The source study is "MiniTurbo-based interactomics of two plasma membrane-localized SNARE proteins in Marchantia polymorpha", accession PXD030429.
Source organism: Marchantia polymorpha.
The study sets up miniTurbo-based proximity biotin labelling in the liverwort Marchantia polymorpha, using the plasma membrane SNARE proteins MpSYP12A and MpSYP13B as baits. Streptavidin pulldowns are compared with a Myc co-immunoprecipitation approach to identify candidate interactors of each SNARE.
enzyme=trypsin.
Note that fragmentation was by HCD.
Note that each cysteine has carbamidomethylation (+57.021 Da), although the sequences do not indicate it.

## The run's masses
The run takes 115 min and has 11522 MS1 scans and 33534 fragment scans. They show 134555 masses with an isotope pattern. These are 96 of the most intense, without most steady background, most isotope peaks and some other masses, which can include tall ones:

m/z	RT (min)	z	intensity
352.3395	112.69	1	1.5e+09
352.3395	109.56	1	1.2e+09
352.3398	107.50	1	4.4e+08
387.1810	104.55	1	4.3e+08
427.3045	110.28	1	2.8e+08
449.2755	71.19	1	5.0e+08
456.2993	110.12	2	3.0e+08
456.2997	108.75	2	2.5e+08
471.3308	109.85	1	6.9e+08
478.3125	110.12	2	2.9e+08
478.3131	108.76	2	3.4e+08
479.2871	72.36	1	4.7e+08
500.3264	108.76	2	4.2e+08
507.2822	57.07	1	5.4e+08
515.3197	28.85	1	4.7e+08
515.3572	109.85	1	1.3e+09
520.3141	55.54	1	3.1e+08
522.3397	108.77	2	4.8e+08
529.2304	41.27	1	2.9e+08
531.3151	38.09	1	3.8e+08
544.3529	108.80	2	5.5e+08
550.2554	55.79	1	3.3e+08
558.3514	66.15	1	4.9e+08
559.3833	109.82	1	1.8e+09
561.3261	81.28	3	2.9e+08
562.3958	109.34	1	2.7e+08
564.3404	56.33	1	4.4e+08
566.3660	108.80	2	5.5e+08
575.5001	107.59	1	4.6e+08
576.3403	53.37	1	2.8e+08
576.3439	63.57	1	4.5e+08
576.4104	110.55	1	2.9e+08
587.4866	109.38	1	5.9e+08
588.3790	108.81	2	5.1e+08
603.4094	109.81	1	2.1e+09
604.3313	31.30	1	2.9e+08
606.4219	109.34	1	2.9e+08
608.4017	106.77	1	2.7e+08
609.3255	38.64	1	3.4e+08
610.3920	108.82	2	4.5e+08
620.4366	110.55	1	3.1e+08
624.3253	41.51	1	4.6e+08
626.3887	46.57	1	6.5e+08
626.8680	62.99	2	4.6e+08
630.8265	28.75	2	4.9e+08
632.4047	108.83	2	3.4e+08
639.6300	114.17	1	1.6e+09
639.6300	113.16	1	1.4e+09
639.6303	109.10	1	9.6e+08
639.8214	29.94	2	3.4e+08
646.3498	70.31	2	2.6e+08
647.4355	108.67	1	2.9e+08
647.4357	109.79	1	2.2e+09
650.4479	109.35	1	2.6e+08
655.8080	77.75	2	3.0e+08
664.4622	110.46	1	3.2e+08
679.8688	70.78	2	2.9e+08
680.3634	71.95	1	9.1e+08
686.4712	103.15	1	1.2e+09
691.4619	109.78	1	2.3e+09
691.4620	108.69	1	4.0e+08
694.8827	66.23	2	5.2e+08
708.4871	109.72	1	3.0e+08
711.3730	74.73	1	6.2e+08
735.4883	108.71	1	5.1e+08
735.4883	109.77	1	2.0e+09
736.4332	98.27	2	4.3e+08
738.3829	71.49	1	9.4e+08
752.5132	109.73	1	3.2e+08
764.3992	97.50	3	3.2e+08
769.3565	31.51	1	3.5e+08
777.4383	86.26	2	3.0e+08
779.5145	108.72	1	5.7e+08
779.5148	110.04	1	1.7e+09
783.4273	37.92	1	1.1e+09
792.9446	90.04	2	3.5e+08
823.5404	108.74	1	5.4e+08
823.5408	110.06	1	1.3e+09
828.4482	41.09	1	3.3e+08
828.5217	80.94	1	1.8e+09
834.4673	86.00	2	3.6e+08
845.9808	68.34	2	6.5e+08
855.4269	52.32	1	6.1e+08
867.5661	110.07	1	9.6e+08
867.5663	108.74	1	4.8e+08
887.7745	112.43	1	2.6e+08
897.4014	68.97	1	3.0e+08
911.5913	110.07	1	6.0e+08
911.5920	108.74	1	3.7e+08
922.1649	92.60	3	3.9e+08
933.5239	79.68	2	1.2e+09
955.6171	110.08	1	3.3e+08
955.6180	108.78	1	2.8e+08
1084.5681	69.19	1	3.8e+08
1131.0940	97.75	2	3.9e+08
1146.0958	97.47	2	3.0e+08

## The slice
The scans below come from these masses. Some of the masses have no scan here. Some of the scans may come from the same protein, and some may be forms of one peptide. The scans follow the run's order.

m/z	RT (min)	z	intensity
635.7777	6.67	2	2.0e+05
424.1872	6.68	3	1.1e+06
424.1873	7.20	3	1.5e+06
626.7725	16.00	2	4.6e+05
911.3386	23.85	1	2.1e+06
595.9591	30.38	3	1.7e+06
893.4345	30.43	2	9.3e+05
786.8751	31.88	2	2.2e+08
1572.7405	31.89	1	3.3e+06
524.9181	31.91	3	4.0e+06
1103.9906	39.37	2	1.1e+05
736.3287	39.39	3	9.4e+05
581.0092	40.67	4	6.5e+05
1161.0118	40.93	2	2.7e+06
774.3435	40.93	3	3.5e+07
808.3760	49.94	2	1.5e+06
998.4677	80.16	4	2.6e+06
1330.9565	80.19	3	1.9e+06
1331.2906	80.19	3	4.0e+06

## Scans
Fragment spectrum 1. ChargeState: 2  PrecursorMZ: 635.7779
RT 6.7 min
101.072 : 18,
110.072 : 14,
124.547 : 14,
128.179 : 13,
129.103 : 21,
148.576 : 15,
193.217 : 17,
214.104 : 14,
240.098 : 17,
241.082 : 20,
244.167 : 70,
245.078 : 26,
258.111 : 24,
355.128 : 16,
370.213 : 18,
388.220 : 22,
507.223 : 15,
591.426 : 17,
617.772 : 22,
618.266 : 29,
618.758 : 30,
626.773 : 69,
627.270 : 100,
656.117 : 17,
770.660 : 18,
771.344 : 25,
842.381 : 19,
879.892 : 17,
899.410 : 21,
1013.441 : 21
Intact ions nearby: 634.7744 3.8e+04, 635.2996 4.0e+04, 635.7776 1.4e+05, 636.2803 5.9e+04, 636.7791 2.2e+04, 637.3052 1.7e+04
Rank 1: QENGAHMN(deam)GSPK - 98%
Protein: Anamorsin homolog (Mp_5g14280, A0AAF6BI97)
Ion assignments: y2 (244.17), y4 (388.22), y7 (771.34), y8 (842.38), y9 (899.41), y10 (1013.44), y10^2+ (507.22), b2 (258.11), y1-H2O (129.10), y4-H2O (370.21), b2-H2O (240.10), b2-NH3 (241.08), b3-NH3 (355.13), a1 (101.07), prec-H2O^2+ (626.77), prec-NH3^2+ (627.27), imm. H (110.07)

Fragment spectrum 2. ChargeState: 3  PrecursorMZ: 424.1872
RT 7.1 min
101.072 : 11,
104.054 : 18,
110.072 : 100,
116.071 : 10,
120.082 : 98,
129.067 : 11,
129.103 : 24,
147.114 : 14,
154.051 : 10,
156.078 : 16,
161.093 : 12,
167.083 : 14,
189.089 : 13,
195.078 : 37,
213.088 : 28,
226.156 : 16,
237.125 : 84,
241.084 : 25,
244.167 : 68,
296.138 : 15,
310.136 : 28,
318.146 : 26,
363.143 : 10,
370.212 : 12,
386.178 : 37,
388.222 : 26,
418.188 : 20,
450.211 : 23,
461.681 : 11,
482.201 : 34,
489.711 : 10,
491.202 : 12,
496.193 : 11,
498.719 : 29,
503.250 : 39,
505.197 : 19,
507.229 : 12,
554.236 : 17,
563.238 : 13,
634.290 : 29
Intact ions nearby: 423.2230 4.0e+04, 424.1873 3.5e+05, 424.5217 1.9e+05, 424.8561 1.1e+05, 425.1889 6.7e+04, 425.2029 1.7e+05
The same neutral mass as scan 1, at another charge and at about the same time. The peaks in common include scan 1's y2, y4 and y10^2+.
Rank 1: QENGAHMN(deam)GSPK - 99%
Protein: Anamorsin homolog (Mp_5g14280, A0AAF6BI97)
Ion assignments: y1 (147.11), y2 (244.17), y4 (388.22), y5 (503.25), y6 (634.29), y7^2+ (386.18), y9^2+ (450.21), y10^2+ (507.23), y1-H2O (129.10), y2-H2O (226.16), y4-H2O (370.21), y10-NH3^2+ (498.72), y11-NH3^2+ (563.24), b2-NH3 (241.08), b5-H2O (482.20), b6-H2O^2+ (310.14), b9-H2O^2+ (461.68), b10-H2O^2+ (505.20), a1 (101.07), prec-H2O^3+ (418.19), int GA (129.07), imm. M (104.05), imm. H (110.07)

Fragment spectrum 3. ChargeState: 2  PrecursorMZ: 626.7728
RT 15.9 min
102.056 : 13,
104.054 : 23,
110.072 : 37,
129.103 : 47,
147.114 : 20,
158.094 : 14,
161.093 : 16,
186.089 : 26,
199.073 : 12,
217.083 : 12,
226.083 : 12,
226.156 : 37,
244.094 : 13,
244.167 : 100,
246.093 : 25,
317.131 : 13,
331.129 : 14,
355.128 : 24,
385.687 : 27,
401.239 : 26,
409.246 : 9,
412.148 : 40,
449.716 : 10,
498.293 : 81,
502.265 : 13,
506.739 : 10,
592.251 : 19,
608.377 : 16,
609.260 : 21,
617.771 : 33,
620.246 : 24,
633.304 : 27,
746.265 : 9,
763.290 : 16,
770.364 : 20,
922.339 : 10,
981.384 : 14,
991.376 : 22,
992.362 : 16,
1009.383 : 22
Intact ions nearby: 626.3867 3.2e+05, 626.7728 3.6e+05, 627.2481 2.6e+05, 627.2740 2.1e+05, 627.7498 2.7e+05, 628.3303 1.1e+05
Rank 1: (pyro)-QENGAHMNGSPK - 99%
Protein: Anamorsin homolog (Mp_5g14280, A0AAF6BI97)
Ion assignments: y1 (147.11), y2 (244.17), y5 (502.27), y6 (633.30), y7 (770.36), y7^2+ (385.69), y9^2+ (449.72), y10^2+ (506.74), b3 (355.13), b4 (412.15), b6 (620.25), b10 (1009.38), y1-H2O (129.10), y2-H2O (226.16), b10-H2O (991.38), b10-NH3 (992.36), a6 (592.25), a10 (981.38), prec-H2O^2+ (617.77), int EN-H2O (226.08), int EN (244.09), int MN (246.09), imm. E (102.06), imm. M (104.05), imm. H (110.07)

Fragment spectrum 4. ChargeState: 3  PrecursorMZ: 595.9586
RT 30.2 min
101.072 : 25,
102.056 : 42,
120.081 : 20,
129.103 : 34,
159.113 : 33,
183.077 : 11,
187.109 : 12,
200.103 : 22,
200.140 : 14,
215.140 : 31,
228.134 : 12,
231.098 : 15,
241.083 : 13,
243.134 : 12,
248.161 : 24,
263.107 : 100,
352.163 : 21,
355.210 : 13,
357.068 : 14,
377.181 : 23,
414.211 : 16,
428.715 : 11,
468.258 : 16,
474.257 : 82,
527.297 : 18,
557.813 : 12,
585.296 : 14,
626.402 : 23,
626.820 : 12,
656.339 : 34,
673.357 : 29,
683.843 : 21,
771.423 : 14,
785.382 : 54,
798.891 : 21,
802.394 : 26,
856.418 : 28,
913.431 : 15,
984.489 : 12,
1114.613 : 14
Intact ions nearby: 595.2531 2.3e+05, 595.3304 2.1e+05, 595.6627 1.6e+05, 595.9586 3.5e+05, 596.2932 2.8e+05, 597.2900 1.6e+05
Rank 1: GRAEIEEAQEAQPETK - 99%
Protein: Anamorsin homolog (Mp_5g14280, A0AAF6BI97)
Ion assignments: y2 (248.16), y4 (474.26), y6 (673.36), y7 (802.39), b4 (414.21), b5 (527.30), b6 (656.34), b7 (785.38), b8 (856.42), b8^2+ (428.72), b9 (984.49), y1-H2O (129.10), y5-NH3 (585.30), y8-NH3 (913.43), imm. Q (101.07), imm. E (102.06)

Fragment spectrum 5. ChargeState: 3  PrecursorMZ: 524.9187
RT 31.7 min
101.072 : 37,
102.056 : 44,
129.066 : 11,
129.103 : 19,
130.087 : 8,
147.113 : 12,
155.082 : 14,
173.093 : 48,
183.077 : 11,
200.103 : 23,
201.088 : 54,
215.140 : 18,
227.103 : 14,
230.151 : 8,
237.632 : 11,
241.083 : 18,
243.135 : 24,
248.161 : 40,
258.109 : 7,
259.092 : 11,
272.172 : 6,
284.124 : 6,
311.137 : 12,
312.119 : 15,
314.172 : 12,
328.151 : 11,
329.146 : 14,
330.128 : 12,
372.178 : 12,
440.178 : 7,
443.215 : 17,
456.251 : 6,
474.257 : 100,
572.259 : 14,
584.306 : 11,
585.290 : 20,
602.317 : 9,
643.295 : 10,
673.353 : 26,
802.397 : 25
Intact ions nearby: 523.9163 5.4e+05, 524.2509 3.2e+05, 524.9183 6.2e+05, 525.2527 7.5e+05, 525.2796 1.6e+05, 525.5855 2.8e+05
Compared with scan 4, this peptide measures about 213.12 Da lighter. The peaks in common include scan 4's y2, y4, y6 and y7. Shifted by that mass: that scan's b4 to 201.09 (b2 here), b5 to 314.17 (b3 here), b6 to 443.22 (b4 here), b7 to 572.26 (b5 here), b8 to 643.30 (b6 here).
Rank 1: AEIEEAQEAQPETK - 99%
Protein: Anamorsin homolog (Mp_5g14280, A0AAF6BI97)
Ion assignments: y1 (147.11), y2 (248.16), y4 (474.26), y4^2+ (237.63), y5 (602.32), y6 (673.35), y7 (802.40), b2 (201.09), b3 (314.17), b4 (443.22), b5 (572.26), b6 (643.30), y1-H2O (129.10), y1-NH3 (130.09), y2-H2O (230.15), y4-H2O (456.25), y5-H2O (584.31), y5-NH3 (585.29), b2-H2O (183.08), a2 (173.09), int AQ (200.10), int EI-CO (215.14), int PE (227.10), int EE-H2O (241.08), int EI (243.14), int QE (258.11), int EE (259.09), int EAQ-H2O (311.14), int EEA-H2O (312.12), int PET (328.15), int EAQ (329.15), int EEA (330.13), int EIE (372.18), imm. Q (101.07), imm. E (102.06)

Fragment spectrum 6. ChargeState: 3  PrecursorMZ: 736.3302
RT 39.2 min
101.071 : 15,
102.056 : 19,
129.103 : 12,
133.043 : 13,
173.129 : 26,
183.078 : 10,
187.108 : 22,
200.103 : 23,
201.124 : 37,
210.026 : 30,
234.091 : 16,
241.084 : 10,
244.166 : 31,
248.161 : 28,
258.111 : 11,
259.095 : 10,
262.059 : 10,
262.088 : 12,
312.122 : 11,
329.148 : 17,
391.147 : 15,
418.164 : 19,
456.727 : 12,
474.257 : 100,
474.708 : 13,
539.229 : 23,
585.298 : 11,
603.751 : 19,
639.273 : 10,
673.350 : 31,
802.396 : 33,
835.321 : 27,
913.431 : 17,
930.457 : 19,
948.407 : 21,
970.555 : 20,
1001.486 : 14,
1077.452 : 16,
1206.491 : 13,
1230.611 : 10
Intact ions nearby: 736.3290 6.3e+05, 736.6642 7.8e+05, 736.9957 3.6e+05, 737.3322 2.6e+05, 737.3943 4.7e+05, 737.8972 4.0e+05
Relative to scan 4, this peptide measures about 421.11 Da heavier. The peaks in common include scan 4's y2, y4, y6 and y7. Moved by the same mass, divided by the ion's charge: scan 4's b4 to 835.32 (b7 here), b5 to 948.41 (b8 here), b6 to 1077.45 (b9 here), b7 to 1206.49 (b10 here), b8^2+ to 639.27 (b11^2+ here).
Rank 1: CTCGRAEIEEAQEAQPETK - 99%
Protein: Anamorsin homolog (Mp_5g14280, A0AAF6BI97)
Ion assignments: y2 (248.16), y4 (474.26), y6 (673.35), y7 (802.40), y8 (930.46), y9 (1001.49), b2 (262.09), b7 (835.32), b7^2+ (418.16), b8 (948.41), b8^2+ (474.71), b9 (1077.45), b9^2+ (539.23), b10 (1206.49), b10^2+ (603.75), b11^2+ (639.27), y1-H2O (129.10), y8-NH3 (913.43), y8-H2O^2+ (456.73), a1 (133.04), a2 (234.09), int AQ (200.10), int EE-H2O (241.08), int QE (258.11), int EE (259.10), int EAQ (329.15), imm. Q (101.07), imm. E (102.06)

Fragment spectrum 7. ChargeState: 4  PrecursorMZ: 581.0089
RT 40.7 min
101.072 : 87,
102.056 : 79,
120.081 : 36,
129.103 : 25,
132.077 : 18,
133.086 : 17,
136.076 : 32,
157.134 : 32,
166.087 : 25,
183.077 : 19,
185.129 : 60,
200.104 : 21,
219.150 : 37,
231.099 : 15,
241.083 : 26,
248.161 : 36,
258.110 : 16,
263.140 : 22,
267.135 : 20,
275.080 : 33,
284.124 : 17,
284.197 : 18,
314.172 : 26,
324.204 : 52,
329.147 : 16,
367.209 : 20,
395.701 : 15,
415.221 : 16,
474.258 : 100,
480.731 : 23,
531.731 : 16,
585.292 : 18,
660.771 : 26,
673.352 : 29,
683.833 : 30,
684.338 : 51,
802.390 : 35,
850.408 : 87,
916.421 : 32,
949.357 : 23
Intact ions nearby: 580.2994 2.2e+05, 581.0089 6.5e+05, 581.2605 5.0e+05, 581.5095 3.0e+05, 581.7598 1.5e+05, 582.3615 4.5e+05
Relative to scan 6, this peptide measures about 114.04 Da heavier. The peaks in common include that scan's y2, y4, y6 and y7. Shifted by that mass, divided by the ion's charge: scan 6's b7 to 949.36 (b8 here), b8^2+ to 531.73 (b9^2+ here), b10^2+ to 660.77 (b11^2+ here).
Rank 1: NCTCGRAEIEEAQEAQPETK - 90%
Protein: Anamorsin homolog (Mp_5g14280, A0AAF6BI97)
Ion assignments: y2 (248.16), y4 (474.26), y6 (673.35), y7 (802.39), b2 (275.08), b8 (949.36), b9^2+ (531.73), b11^2+ (660.77), y1-H2O (129.10), y5-NH3 (585.29), int AEI (314.17), int EAQ (329.15), imm. Q (101.07), imm. E (102.06)

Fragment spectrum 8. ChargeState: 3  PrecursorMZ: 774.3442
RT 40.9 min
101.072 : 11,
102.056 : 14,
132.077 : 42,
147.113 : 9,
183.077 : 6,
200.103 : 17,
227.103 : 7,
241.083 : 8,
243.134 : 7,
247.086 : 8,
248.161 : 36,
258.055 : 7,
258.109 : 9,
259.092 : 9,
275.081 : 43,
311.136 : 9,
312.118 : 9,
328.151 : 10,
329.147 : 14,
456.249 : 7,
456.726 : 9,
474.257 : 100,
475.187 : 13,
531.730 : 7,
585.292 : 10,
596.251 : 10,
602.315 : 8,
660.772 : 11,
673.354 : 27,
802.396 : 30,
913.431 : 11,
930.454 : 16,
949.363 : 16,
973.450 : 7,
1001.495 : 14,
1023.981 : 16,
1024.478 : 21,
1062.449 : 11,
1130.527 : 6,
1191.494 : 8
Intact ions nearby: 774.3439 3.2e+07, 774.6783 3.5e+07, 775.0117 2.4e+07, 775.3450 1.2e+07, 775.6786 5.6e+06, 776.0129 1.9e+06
Same neutral mass as scan 7, in a different charge state and at about the same time. Recurring here: that scan's b2, b8, b9^2+, b11^2+, y2, y4, y6 and y7.
Rank 1: NCTCGRAEIEEAQEAQPETK - 99%
Protein: Anamorsin homolog (Mp_5g14280, A0AAF6BI97)
Ion assignments: y1 (147.11), y2 (248.16), y4 (474.26), y5 (602.32), y6 (673.35), y7 (802.40), y8 (930.45), y9 (1001.50), y10 (1130.53), y17^2+ (973.45), y18^2+ (1023.98), b2 (275.08), b8 (949.36), b8^2+ (475.19), b9 (1062.45), b9^2+ (531.73), b10 (1191.49), b10^2+ (596.25), b11^2+ (660.77), y4-H2O (456.25), y5-NH3 (585.29), y8-NH3 (913.43), y8-H2O^2+ (456.73), b2-NH3 (258.06), a2 (247.09), int AQ (200.10), int PE (227.10), int EE-H2O (241.08), int EI (243.13), int QE (258.11), int EE (259.09), int EAQ-H2O (311.14), int PET (328.15), int EAQ (329.15), imm. Q (101.07), imm. E (102.06), y18^2+ isotope (1024.48)

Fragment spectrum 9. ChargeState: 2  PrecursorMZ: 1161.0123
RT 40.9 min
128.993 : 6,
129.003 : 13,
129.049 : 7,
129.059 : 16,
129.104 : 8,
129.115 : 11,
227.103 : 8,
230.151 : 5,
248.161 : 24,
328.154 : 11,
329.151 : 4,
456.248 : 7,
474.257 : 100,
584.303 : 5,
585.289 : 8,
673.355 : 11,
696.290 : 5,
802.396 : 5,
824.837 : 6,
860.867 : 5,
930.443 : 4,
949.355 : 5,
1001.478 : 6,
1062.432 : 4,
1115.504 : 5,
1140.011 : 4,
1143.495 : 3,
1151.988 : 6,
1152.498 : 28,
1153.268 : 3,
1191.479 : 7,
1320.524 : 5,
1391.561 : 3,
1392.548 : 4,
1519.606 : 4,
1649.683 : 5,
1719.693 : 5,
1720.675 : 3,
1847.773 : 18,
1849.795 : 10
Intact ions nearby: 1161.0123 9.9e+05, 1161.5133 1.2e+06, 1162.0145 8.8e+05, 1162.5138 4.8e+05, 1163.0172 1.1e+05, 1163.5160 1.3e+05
Same neutral mass as scan 8, in a different charge state and at about the same time. Recurring here: scan 8's b9, b10, y2, y4, y6, y7, y8 and y9.
Rank 1: NCTCGRAEIEEAQEAQPETK - 99%
Protein: Anamorsin homolog (Mp_5g14280, A0AAF6BI97)
Ion assignments: y2 (248.16), y4 (474.26), y6 (673.36), y7 (802.40), y8 (930.44), y9 (1001.48), b8 (949.36), b9 (1062.43), b10 (1191.48), b11 (1320.52), b12 (1391.56), b12^2+ (696.29), b13 (1519.61), b14^2+ (824.84), b15 (1719.69), b16 (1847.77), y2-H2O (230.15), y4-H2O (456.25), y5-H2O (584.30), y5-NH3 (585.29), prec-H2O^2+ (1151.99), prec-NH3^2+ (1152.50), int PE (227.10)

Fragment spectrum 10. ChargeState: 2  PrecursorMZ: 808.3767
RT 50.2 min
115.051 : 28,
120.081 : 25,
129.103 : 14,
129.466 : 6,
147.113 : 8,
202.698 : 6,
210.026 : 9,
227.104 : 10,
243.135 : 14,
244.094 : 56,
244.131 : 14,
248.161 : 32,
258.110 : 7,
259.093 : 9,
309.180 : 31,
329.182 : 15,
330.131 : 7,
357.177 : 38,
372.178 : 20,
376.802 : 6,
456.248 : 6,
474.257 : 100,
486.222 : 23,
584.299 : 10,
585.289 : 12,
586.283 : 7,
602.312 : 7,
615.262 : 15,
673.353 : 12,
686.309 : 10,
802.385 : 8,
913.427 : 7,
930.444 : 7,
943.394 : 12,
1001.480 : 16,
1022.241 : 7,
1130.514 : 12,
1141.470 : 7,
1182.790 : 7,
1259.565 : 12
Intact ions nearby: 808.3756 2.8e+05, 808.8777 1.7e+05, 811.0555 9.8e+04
Compared with scan 5, the neutral mass is about 43.00 Da heavier. Shared peaks include scan 5's y1, y2, y4, y5, y6 and y7. Moved by the same mass: scan 5's b2 to 244.09, b3 to 357.18, b4 to 486.22, b5 to 615.26, b6 to 686.31.
Rank 1: (carb)-AEIEEAQEAQPETK - 90%
Protein: Anamorsin homolog (Mp_5g14280, A0AAF6BI97)
Ion assignments: y1 (147.11), y2 (248.16), y4 (474.26), y5 (602.31), y6 (673.35), y7 (802.39), y8 (930.44), y9 (1001.48), y10 (1130.51), y11 (1259.57), b1 (115.05), b2 (244.09), b3 (357.18), b4 (486.22), b5 (615.26), b6 (686.31), b8 (943.39), y1-H2O (129.10), y4-H2O (456.25), y5-H2O (584.30), y5-NH3 (585.29), y8-NH3 (913.43), a3 (329.18), int PE (227.10), int EI (243.14), int QE (258.11), int EE (259.09), int EEA (330.13), int EIE (372.18)

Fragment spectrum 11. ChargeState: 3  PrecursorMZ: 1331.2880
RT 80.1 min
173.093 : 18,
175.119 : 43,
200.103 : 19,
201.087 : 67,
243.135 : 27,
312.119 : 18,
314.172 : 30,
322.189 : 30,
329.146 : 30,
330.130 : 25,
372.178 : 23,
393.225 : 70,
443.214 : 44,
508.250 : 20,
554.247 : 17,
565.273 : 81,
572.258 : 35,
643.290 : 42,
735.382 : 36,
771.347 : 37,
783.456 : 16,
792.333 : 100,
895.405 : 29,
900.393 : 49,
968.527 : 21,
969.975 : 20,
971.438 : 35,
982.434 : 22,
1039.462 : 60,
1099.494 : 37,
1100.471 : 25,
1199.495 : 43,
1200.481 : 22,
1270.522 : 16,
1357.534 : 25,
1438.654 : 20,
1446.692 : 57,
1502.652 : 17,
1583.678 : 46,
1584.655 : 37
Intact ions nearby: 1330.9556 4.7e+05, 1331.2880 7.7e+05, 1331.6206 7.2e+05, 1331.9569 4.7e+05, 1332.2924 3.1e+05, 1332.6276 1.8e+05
Rank 1: AEIEEAQEAQPETKLTLGQINNPESACGSCGLGDAFR isolated at M+1 - 98%
Protein: Anamorsin homolog (Mp_5g14280, A0AAF6BI97)
Ion assignments: y1 (175.12), y2 (322.19), y3 (393.23), y4 (508.25), y5 (565.27), y7 (735.38), y8 (895.41), y9 (982.43), y10 (1039.46), y11 (1199.50), y12 (1270.52), y15 (1583.68), y15^2+ (792.33), y27^2+ (1446.69), b2 (201.09), b3 (314.17), b4 (443.21), b5 (572.26), b6 (643.29), b7 (771.35), b8 (900.39), b9 (971.44), b10 (1099.49), b18^2+ (969.98), b5-H2O (554.25), a2 (173.09), int AQ (200.10), int EI (243.14), int EEA-H2O (312.12), int EAQ (329.15), int EEA (330.13), int EIE (372.18)

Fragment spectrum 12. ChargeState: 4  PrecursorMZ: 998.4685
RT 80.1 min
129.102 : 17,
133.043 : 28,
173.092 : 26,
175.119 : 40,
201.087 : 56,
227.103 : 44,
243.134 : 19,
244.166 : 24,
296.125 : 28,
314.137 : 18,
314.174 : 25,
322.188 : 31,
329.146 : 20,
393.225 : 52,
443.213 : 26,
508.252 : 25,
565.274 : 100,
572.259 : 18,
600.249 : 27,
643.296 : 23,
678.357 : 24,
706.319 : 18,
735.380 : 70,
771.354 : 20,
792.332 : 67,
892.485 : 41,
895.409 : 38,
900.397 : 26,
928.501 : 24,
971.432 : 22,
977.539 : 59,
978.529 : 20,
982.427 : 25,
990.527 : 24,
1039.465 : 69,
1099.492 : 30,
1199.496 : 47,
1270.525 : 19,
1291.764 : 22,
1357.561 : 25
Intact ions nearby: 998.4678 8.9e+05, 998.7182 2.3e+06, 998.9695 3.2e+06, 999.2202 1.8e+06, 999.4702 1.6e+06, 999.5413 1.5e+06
Compared with scan 5, this peptide measures about 2418.11 Da heavier. The peaks in common include scan 5's b2, b3, b4, b5 and b6.
Rank 1: AEIEEAQEAQPETKLTLGQINNPESACGSCGLGDAFR - 99%
Protein: Anamorsin homolog (Mp_5g14280, A0AAF6BI97)
Ion assignments: y1 (175.12), y2 (322.19), y3 (393.23), y4 (508.25), y5 (565.27), y6 (678.36), y7 (735.38), y8 (895.41), y10 (1039.47), y11 (1199.50), y11^2+ (600.25), y12 (1270.53), y13 (1357.56), y15^2+ (792.33), b2 (201.09), b3 (314.17), b4 (443.21), b5 (572.26), b6 (643.30), b7 (771.35), b8 (900.40), b9 (971.43), b10 (1099.49), a2 (173.09), int PE (227.10), int EI (243.13), int PES-H2O (296.13), int PES (314.14), int EAQ (329.15), imm. C(cam) (133.04)

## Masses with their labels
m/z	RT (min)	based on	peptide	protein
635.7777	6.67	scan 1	QENGAHMN(deam)GSPK	Anamorsin homolog (A0AAF6BI97)
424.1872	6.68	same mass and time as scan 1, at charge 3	QENGAHMN(deam)GSPK	Anamorsin homolog (A0AAF6BI97)
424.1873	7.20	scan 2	QENGAHMN(deam)GSPK	Anamorsin homolog (A0AAF6BI97)
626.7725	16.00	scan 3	(pyro)-QENGAHMNGSPK	Anamorsin homolog (A0AAF6BI97)
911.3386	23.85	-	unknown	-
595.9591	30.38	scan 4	GRAEIEEAQEAQPETK	Anamorsin homolog (A0AAF6BI97)
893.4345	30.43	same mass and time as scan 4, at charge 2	GRAEIEEAQEAQPETK	Anamorsin homolog (A0AAF6BI97)
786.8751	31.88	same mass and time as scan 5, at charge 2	AEIEEAQEAQPETK	Anamorsin homolog (A0AAF6BI97)
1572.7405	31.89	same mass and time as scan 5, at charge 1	AEIEEAQEAQPETK	Anamorsin homolog (A0AAF6BI97)
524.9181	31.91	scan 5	AEIEEAQEAQPETK	Anamorsin homolog (A0AAF6BI97)
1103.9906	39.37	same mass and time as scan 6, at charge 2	CTCGRAEIEEAQEAQPETK	Anamorsin homolog (A0AAF6BI97)
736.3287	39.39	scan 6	CTCGRAEIEEAQEAQPETK	Anamorsin homolog (A0AAF6BI97)
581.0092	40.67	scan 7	NCTCGRAEIEEAQEAQPETK	Anamorsin homolog (A0AAF6BI97)
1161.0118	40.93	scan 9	NCTCGRAEIEEAQEAQPETK	Anamorsin homolog (A0AAF6BI97)
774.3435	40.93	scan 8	NCTCGRAEIEEAQEAQPETK	Anamorsin homolog (A0AAF6BI97)
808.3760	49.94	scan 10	(carb)-AEIEEAQEAQPETK	Anamorsin homolog (A0AAF6BI97)
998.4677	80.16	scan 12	AEIEEAQEAQPETKLTLGQINNPESACGSCGLGDAFR	Anamorsin homolog (A0AAF6BI97)
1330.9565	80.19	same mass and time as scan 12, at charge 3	AEIEEAQEAQPETKLTLGQINNPESACGSCGLGDAFR	Anamorsin homolog (A0AAF6BI97)
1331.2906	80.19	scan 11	AEIEEAQEAQPETKLTLGQINNPESACGSCGLGDAFR isolated at M+1	Anamorsin homolog (A0AAF6BI97)

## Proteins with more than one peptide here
- Scans 1, 2, 3, 4, 5, 6, 7, 8, 9, 10, 11 and 12: 6 peptides of Anamorsin homolog (Mp_5g14280, A0AAF6BI97). These scans cover residues 184-195 and 265-307 of its 336 residues.